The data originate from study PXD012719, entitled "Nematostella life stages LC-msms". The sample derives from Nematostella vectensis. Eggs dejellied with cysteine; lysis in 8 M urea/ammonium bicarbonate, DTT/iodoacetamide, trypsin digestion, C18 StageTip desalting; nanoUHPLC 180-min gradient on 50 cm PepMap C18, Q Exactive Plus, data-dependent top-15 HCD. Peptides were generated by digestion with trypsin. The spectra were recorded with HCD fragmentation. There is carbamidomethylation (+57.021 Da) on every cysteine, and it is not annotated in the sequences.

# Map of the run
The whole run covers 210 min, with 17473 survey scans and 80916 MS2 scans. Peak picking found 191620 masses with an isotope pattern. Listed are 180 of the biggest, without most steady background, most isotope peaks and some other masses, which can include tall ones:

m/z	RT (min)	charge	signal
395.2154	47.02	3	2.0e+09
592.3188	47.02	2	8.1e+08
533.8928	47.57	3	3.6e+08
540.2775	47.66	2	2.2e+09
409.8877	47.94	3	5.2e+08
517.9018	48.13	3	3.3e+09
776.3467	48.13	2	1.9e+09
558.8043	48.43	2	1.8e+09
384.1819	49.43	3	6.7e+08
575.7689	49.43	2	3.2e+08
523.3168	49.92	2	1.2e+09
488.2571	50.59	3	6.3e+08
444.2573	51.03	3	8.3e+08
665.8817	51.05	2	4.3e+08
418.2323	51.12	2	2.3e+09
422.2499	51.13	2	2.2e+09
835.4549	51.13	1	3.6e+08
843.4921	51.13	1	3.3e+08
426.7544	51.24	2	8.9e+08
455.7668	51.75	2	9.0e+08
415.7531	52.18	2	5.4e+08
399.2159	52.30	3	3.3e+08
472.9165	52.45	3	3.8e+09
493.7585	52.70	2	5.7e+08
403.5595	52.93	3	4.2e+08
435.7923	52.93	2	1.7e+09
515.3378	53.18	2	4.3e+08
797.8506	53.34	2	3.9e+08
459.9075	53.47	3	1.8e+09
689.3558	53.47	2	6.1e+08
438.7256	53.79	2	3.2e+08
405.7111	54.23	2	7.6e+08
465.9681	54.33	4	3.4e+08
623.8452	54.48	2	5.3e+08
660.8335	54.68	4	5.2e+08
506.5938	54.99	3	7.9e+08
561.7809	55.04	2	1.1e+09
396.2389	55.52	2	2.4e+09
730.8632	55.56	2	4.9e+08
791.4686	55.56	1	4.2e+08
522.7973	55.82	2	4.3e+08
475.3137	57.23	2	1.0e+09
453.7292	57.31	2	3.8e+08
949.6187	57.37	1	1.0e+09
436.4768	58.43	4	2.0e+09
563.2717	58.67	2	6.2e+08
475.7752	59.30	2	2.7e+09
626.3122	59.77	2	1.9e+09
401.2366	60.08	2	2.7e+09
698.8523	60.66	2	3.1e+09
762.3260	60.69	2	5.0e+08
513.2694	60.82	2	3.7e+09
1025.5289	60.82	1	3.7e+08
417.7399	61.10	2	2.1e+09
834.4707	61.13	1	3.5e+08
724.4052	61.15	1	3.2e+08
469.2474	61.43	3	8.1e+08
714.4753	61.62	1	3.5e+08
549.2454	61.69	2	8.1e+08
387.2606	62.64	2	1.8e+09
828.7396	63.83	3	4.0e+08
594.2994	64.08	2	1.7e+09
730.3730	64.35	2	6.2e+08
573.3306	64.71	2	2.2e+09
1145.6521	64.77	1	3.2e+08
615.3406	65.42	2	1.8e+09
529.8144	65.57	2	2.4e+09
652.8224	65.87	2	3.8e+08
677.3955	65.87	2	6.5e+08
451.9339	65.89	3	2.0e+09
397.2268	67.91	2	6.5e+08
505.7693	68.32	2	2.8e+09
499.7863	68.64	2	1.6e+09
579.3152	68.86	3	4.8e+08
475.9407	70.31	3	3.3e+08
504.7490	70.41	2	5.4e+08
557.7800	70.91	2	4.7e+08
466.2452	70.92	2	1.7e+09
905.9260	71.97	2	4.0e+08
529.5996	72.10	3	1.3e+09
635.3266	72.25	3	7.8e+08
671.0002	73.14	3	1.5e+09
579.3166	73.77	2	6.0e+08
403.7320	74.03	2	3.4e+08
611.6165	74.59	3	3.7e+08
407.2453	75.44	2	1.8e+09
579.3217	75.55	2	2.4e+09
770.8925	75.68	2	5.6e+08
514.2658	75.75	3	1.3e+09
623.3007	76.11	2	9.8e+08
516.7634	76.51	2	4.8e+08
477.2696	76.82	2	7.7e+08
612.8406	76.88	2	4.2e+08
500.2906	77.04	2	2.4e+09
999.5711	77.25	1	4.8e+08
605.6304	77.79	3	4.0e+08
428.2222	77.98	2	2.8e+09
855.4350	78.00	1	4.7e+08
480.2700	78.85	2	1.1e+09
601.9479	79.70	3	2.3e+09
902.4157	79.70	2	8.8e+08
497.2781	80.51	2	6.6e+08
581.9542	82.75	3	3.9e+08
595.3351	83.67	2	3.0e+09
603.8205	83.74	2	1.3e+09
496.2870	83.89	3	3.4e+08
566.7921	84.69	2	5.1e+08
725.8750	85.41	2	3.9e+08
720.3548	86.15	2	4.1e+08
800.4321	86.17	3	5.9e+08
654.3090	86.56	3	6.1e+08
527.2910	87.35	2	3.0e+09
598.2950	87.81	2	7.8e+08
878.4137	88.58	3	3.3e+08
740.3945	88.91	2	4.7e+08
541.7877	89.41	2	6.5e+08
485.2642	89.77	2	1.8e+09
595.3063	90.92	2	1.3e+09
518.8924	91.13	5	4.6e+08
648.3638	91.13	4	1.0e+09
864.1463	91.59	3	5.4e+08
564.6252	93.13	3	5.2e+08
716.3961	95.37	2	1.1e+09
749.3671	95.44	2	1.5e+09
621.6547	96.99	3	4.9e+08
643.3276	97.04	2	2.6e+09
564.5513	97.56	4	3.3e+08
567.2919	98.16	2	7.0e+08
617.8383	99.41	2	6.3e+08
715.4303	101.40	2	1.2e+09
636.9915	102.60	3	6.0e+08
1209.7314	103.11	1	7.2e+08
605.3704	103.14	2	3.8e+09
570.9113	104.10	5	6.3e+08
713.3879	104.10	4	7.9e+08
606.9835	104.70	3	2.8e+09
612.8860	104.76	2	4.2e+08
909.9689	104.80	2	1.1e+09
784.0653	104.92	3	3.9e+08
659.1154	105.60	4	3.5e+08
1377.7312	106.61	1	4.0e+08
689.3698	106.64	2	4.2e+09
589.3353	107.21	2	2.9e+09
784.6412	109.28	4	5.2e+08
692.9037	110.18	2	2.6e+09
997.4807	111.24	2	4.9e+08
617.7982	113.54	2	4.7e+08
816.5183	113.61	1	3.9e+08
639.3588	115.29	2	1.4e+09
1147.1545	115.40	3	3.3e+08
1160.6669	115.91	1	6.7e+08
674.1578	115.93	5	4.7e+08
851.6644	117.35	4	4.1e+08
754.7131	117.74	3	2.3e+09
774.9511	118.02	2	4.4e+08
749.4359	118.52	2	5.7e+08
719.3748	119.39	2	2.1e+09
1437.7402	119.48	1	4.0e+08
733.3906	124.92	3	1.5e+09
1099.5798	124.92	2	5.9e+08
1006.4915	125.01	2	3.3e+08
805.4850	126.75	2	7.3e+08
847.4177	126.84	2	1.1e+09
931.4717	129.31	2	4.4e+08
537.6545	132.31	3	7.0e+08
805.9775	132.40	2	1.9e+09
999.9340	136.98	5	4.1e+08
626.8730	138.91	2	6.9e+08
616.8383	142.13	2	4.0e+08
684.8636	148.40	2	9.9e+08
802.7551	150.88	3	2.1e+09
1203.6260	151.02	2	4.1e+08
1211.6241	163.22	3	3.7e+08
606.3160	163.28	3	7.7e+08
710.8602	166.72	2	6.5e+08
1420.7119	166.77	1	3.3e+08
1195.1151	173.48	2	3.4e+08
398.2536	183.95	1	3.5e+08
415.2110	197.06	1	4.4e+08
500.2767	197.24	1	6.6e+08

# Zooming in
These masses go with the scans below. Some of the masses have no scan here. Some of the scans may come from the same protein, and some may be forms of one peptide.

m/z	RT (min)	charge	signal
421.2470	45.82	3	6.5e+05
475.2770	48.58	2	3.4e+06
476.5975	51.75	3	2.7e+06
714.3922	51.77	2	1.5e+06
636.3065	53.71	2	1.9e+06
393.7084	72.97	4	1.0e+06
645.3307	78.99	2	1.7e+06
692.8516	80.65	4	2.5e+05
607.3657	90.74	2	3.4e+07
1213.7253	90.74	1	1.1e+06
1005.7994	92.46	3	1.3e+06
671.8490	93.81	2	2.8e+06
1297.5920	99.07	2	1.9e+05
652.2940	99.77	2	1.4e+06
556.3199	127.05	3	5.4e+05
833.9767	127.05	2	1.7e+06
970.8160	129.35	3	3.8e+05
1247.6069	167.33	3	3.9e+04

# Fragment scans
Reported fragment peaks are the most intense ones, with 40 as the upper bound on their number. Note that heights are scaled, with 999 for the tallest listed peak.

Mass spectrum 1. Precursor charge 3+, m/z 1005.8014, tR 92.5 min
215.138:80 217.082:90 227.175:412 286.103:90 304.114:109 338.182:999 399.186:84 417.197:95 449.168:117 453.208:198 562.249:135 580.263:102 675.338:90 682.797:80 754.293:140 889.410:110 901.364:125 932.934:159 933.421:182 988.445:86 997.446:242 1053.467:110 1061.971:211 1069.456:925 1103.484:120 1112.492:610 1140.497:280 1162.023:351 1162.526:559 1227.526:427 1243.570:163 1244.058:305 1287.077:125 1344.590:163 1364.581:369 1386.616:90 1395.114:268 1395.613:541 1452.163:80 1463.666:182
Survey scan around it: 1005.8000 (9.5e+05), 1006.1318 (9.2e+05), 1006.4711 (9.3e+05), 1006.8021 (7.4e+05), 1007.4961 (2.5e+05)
Best hit: ILTDSYVTEESGTGVVHSAPAFGEDDYR 99%
Ions assigned:
215.138	internal LT
217.082	internal TD
227.175	b_2+
286.103	internal TDS-H2O
304.114	internal TDS
338.182	y_2+
417.197	internal LTDS
449.168	internal FGED
453.208	y_3+
675.338	b_6-H2O+
682.797	y_12++
754.293	y_6+
889.410	y_17++
901.364	y_7+
932.934	y_18++
988.445	y_19-H2O++
997.446	y_19++
1053.467	y_20-NH3++
1061.971	y_20++
1069.456	y_9+
1103.484	y_21-H2O++
1112.492	y_21++
1140.497	y_10+
1162.023	y_22++
1162.526	y_22++ M+1
1227.526	y_11+
1243.570	y_23++
1287.077	y_24++
1344.590	y_25++
1364.581	y_12+
1395.114	y_26++
1395.613	y_26++ M+1
1463.666	y_13+

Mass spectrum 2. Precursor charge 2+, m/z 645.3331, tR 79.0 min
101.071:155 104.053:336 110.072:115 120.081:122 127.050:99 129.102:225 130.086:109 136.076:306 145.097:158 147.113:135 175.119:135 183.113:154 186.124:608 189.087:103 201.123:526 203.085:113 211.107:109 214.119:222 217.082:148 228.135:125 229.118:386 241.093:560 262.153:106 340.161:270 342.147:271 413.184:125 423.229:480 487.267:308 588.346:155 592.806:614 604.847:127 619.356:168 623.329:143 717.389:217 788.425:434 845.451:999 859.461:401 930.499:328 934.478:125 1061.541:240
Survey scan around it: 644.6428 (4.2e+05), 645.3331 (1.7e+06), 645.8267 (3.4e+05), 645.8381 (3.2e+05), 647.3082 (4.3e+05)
Best hit: EVMAAAENVLSR 90%
Ions assigned:
104.053	imm. M
175.119	y_1+
201.123	a_2+
211.107	b_2-H2O+
214.119	internal AAA
229.118	b_2+
262.153	y_2+
342.147	b_3-H2O+
413.184	b_4-H2O+
588.346	y_5+
717.389	y_6+
788.425	y_7+
859.461	y_8+
930.499	y_9+
1061.541	y_10+

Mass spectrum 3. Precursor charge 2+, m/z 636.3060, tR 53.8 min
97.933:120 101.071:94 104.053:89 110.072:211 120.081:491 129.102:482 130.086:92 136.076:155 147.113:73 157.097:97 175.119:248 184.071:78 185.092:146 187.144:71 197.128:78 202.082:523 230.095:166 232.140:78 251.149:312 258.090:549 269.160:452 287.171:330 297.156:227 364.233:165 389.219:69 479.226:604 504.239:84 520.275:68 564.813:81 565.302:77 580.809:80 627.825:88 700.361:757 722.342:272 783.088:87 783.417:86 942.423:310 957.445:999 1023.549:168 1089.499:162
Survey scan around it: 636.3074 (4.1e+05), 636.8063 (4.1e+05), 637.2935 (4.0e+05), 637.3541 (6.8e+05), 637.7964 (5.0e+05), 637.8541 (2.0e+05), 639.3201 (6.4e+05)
Best hit: GGSLPCPVDANGK 99%
Ions assigned:
129.102	y_1-H2O+
130.086	y_1-NH3+
147.113	y_1+
184.071	b_3-H2O+
202.082	b_3+
297.156	b_4-H2O+
389.219	y_4+
479.226	y_9++
504.239	y_5+
700.361	y_7+
957.445	y_9+

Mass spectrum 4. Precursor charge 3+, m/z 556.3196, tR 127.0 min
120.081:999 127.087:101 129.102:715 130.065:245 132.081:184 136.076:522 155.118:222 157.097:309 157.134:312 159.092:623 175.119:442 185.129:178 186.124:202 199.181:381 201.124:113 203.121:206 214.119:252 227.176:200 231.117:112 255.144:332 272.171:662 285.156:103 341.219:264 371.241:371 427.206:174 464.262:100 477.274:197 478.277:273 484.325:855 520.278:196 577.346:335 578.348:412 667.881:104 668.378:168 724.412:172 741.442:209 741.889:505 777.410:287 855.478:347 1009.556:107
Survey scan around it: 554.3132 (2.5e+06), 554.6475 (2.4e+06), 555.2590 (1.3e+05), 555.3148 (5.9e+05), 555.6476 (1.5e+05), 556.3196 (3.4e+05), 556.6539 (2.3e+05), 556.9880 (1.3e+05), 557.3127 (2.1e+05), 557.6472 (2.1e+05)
Best hit: ILNVAFGPGGWALVPR 99%
Ions assigned:
120.081	imm. F
157.134	internal AL-CO
159.092	imm. W
175.119	y_1+
185.129	internal AL
186.124	y_3++
199.181	a_2+
214.119	internal NV
227.176	b_2+
255.144	y_2-NH3+
272.171	y_2+
285.156	internal NVA
341.219	b_3+
371.241	y_3+
484.325	y_4+
724.412	y_6-NH3+
741.442	y_6+
855.478	y_8+
1009.556	y_10+

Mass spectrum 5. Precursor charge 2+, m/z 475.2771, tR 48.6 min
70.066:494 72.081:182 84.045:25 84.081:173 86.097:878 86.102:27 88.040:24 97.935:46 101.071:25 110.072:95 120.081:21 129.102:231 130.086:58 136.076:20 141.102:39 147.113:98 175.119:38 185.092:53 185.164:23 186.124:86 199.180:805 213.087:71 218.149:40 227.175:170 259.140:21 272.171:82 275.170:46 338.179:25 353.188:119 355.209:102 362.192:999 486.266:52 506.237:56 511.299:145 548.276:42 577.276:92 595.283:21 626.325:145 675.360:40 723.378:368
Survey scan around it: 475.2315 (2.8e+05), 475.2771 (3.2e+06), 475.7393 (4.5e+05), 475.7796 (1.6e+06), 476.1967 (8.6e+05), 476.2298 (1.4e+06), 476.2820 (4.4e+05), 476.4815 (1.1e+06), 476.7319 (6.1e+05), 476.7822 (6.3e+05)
Best hit: LIPDGVHAK 99%
Ions assigned:
70.066	imm. P
72.081	imm. V
84.081	imm. K-NH3
86.097	imm. L/I
88.040	imm. D
110.072	imm. H
129.102	y_1-H2O+
130.086	y_1-NH3+
147.113	y_1+
185.092	internal PD-CO
199.180	a_2+
213.087	internal PD
218.149	y_2+
227.175	b_2+
338.179	y_3-NH3+
353.188	y_7-H2O++
355.209	y_3+
362.192	y_7++
506.237	internal PDGVH
511.299	y_5+
577.276	internal PDGVHA
626.325	y_6+
723.378	y_7+

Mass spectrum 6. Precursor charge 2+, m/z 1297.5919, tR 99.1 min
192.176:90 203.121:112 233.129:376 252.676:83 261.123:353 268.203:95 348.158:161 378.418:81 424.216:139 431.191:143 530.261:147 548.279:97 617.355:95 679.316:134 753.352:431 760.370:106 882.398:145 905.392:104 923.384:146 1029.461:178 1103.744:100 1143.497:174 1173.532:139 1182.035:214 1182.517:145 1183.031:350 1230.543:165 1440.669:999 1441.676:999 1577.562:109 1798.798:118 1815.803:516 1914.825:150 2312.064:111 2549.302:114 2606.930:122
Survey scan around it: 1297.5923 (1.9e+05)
Best hit: VMPYSTVCNTPLSNFESNQNYK selected as M+1 90%
Ions assigned:
203.121	a_2+
233.129	internal PY-CO
261.123	internal PY
348.158	internal PYS
424.216	y_3+
679.316	b_6+
753.352	y_6+
760.370	b_7-H2O+
882.398	y_7+
1029.461	y_8+
1143.497	y_9+
1173.532	y_20-NH3++
1182.035	y_20++
1230.543	y_10+
1440.669	y_12+
1441.676	y_12+ M+1
1798.798	y_15-NH3+
1815.803	y_15+

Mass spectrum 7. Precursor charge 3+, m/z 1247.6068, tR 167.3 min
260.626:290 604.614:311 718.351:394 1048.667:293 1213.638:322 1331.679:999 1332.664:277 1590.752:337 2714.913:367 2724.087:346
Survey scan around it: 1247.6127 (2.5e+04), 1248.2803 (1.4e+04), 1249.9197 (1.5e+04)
Best hit: YWGTPIPLWVSDDYQEVVCVGSVDELAELSGVR selected as M+2 60%
Ions assigned:
718.351	b_6+
1213.638	b_10+
1331.679	y_13+
1590.752	y_15+

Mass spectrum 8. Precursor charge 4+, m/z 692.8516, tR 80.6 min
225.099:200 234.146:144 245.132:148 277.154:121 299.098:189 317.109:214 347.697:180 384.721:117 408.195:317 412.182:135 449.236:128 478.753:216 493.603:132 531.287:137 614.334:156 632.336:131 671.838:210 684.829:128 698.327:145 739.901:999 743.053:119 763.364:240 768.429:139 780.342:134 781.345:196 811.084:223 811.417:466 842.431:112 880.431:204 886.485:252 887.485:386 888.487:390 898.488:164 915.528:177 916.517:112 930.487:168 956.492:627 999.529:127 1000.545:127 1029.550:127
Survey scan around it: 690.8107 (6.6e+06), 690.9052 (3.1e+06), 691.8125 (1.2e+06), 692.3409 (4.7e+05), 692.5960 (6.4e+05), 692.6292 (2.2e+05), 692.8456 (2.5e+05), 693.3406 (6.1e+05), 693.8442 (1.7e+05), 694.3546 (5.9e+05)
Best hit: SHCVTLSEGKEPSILETGFPAELHK selected as M+2 85%
Ions assigned:
225.099	b_2+
347.697	y_6++
698.327	b_6+
763.364	b_14++
898.488	y_8+
999.529	y_9+

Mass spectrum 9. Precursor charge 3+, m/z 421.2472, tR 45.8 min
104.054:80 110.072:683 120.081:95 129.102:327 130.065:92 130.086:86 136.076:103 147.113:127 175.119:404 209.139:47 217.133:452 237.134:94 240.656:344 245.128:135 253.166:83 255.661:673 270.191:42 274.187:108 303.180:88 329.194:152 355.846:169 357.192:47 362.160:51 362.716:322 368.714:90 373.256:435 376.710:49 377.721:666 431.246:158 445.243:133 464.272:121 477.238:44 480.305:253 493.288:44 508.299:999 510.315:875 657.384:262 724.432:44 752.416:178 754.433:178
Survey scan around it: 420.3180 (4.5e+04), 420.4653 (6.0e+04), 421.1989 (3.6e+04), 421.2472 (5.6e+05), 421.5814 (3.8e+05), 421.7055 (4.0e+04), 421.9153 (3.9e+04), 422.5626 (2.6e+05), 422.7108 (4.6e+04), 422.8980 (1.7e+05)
Best hit: IRTHPFHVVR 99%
Ions assigned:
110.072	imm. H
120.081	imm. F
175.119	y_1+
209.139	internal HV-CO
217.133	internal PF-CO
237.134	internal HV
245.128	internal PF
253.166	b_2-NH3+
255.661	y_4++
270.191	b_2+
274.187	y_2+
303.180	b_5++
329.194	y_5++
373.256	y_3+
376.710	b_6++
377.721	y_6++
445.243	b_7++
480.305	a_4+
493.288	y_4-NH3+
508.299	b_4+
510.315	y_4+
657.384	y_5+
752.416	b_6+
754.433	y_6+

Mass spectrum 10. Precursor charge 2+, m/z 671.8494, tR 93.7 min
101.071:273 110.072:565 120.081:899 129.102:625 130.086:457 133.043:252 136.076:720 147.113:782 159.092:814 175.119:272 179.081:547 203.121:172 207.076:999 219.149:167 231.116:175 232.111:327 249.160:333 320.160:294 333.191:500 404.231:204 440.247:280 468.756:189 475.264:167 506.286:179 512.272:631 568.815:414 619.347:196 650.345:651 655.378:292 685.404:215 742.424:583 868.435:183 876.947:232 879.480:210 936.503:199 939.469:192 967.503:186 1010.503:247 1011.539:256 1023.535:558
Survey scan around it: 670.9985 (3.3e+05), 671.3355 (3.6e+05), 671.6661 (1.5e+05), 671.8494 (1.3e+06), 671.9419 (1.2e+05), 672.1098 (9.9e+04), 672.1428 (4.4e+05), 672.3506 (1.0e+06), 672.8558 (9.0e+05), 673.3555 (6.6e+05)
Best hit: [Carbamyl]-YISGHGPLAAWK 90%
Ions assigned:
110.072	imm. H
129.102	y_1-H2O+
130.086	y_1-NH3+
136.076	imm. Y
147.113	y_1+
159.092	imm. W
179.081	a_1+
207.076	b_1+
320.160	b_2+
333.191	y_2+
404.231	y_3+
440.247	y_8++
468.756	y_9++
475.264	y_4+
512.272	y_10++
568.815	y_11++
685.404	y_6+
742.424	y_7+
868.435	b_8+
879.480	y_8+
936.503	y_9+
939.469	b_9+
1010.503	b_10+
1023.535	y_10+

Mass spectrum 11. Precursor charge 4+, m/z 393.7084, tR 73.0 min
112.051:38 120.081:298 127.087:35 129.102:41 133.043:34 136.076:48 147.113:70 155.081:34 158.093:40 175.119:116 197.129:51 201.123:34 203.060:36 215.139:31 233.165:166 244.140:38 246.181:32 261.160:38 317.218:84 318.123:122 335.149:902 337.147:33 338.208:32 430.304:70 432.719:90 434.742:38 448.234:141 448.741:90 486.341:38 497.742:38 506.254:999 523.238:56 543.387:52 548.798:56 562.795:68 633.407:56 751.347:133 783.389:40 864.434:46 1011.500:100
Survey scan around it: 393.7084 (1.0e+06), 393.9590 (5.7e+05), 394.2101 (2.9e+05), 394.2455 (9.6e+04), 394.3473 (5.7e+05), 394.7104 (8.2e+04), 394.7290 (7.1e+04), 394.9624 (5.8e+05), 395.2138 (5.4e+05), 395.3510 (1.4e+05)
Best hit: unknown

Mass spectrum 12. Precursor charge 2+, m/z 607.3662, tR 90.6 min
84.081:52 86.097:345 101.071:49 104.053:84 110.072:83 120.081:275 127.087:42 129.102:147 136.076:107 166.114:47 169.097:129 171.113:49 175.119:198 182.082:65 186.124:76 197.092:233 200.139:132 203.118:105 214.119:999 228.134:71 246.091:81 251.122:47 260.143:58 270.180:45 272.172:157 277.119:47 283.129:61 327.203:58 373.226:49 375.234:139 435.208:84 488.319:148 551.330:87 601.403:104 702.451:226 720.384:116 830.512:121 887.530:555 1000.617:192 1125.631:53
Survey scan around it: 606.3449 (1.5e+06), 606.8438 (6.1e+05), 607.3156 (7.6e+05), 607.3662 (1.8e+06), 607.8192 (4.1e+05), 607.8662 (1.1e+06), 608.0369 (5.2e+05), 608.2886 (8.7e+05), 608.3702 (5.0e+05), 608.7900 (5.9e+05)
Best hit: VNIGQTIISIR 99%
Ions assigned:
86.097	imm. L/I
101.071	imm. Q
171.113	internal IG
175.119	y_1+
186.124	a_2+
197.092	b_2-NH3+
200.139	internal NI-CO
214.119	b_2+
228.134	internal NI
327.203	b_3+
375.234	y_3+
488.319	y_4+
601.403	y_5+
702.451	y_6+
830.512	y_7+
887.530	y_8+
1000.617	y_9+

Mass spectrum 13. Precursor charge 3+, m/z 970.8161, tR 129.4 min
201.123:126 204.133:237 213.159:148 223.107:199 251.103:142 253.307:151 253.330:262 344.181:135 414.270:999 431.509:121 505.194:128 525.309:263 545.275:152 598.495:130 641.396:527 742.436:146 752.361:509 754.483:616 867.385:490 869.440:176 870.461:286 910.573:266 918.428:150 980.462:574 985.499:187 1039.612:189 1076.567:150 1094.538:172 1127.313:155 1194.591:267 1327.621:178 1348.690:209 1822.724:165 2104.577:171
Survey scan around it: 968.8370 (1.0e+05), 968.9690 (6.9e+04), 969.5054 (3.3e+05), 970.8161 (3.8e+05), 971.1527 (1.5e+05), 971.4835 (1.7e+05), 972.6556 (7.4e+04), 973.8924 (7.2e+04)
Best hit: IETFPSLETGEGFNADYEGVLVQPIGK 90%
Ions assigned:
204.133	y_2+
344.181	b_3+
414.270	y_4+
641.396	y_6+
754.483	y_7+
910.573	y_9+
1039.612	y_10+

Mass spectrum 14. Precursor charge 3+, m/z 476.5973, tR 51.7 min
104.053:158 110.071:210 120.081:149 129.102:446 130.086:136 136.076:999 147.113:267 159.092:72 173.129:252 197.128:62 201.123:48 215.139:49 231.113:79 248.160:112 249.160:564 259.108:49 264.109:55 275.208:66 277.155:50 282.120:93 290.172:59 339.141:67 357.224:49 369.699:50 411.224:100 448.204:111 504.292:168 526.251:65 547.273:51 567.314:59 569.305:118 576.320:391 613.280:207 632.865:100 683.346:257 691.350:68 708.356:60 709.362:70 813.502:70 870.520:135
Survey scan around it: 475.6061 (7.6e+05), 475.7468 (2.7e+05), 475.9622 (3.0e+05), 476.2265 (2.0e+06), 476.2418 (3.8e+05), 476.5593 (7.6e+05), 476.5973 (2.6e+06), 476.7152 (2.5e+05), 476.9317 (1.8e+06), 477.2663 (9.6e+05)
Best hit: YISGHGPLAAWKK 99%
Ions assigned:
110.071	imm. H
129.102	y_1-H2O+
130.086	y_1-NH3+
136.076	imm. Y
147.113	y_1+
159.092	imm. W
173.129	internal IS-CO
201.123	internal IS
249.160	a_2+
264.109	internal SGH-H2O
275.208	y_2+
277.155	b_2+
282.120	internal SGH
339.141	internal SGHG
504.292	y_9++
567.314	y_11-H2O++
576.320	y_11++
632.865	y_12++
813.502	y_7+
870.520	y_8+

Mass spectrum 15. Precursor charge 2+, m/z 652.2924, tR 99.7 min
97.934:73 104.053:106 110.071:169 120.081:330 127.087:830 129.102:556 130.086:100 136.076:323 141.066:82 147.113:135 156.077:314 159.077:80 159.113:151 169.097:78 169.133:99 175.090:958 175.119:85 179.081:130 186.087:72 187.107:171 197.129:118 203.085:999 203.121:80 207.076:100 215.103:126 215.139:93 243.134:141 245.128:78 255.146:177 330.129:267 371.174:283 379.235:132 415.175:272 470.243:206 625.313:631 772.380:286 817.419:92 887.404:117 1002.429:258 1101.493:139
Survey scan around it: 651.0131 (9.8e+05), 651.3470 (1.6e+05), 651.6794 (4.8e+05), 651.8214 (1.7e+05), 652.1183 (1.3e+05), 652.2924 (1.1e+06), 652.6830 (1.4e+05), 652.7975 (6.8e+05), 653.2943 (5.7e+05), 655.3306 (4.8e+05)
Best hit: AMVDDFPLCVH 99%
Ions assigned:
104.053	imm. M
110.071	imm. H
120.081	imm. F
156.077	y_1+
175.090	a_2+
187.107	internal VD-CO
203.085	b_2+
215.103	internal VD
245.128	internal FP
255.146	y_2+
330.129	internal VDD
371.174	internal PLC
415.175	y_3+
470.243	internal PLCV
625.313	y_5+
772.380	y_6+
887.404	y_7+
1002.429	y_8+
1101.493	y_9+

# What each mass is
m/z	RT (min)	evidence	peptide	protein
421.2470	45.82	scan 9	IRTHPFHVVR	60S ribosomal protein L10 (A7RJH6)
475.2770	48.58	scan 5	LIPDGVHAK	60S ribosomal protein L10 (A7RJH6)
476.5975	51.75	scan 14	YISGHGPLAAWKK	60S ribosomal protein L10 (A7RJH6)
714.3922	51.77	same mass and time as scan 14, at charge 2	YISGHGPLAAWKK	60S ribosomal protein L10 (A7RJH6)
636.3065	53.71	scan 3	GGSLPCPVDANGK	Isoleucine--tRNA ligase, cytoplasmic (A7SCA3)
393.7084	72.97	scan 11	unknown	-
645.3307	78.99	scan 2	EVMAAAENVLSR	acylaminoacyl-peptidase (A7S6Q1)
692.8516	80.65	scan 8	SHCVTLSEGKEPSILETGFPAELHK selected as M+2	acylaminoacyl-peptidase (A7S6Q1)
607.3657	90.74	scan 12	VNIGQTIISIR	60S ribosomal protein L10 (A7RJH6)
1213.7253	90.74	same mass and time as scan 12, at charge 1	VNIGQTIISIR	60S ribosomal protein L10 (A7RJH6)
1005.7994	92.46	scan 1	ILTDSYVTEESGTGVVHSAPAFGEDDYR	Isoleucine--tRNA ligase, cytoplasmic (A7SCA3)
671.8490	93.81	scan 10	[Carbamyl]-YISGHGPLAAWK	60S ribosomal protein L10 (A7RJH6)
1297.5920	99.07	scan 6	VMPYSTVCNTPLSNFESNQNYK selected as M+1	Isoleucine--tRNA ligase, cytoplasmic (A7SCA3)
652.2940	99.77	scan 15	AMVDDFPLCVH	60S ribosomal protein L10 (A7RJH6)
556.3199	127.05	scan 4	ILNVAFGPGGWALVPR	Uncharacterized protein (A7SXZ9)
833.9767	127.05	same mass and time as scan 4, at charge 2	ILNVAFGPGGWALVPR	Uncharacterized protein (A7SXZ9)
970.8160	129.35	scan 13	IETFPSLETGEGFNADYEGVLVQPIGK	acylaminoacyl-peptidase (A7S6Q1)
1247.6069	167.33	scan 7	YWGTPIPLWVSDDYQEVVCVGSVDELAELSGVR selected as M+2 (uncertain)	Isoleucine--tRNA ligase, cytoplasmic (A7SCA3), if the peptide is right

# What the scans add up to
- Scans 1, 3 and 6: 3 peptides of Isoleucine--tRNA ligase, cytoplasmic (NEMVEDRAFT_v1g168885, A7SCA3). These scans cover residues 166-187, 295-322 and 333-345 of its 1163 residues. Scan 7 may belong here too.
- Scans 2, 8 and 13: 3 peptides of acylaminoacyl-peptidase (NEMVEDRAFT_v1g167135, A7S6Q1). These scans cover residues 69-93, 464-490 and 556-567 of its 725 residues.
- Scans 5, 9, 10, 12, 14 and 15: 6 peptides of 60S ribosomal protein L10 (NEMVEDRAFT_v1g178746, A7RJH6). These scans cover residues 41-51, 89-98, 129-139 and 190-211 of its 214 residues.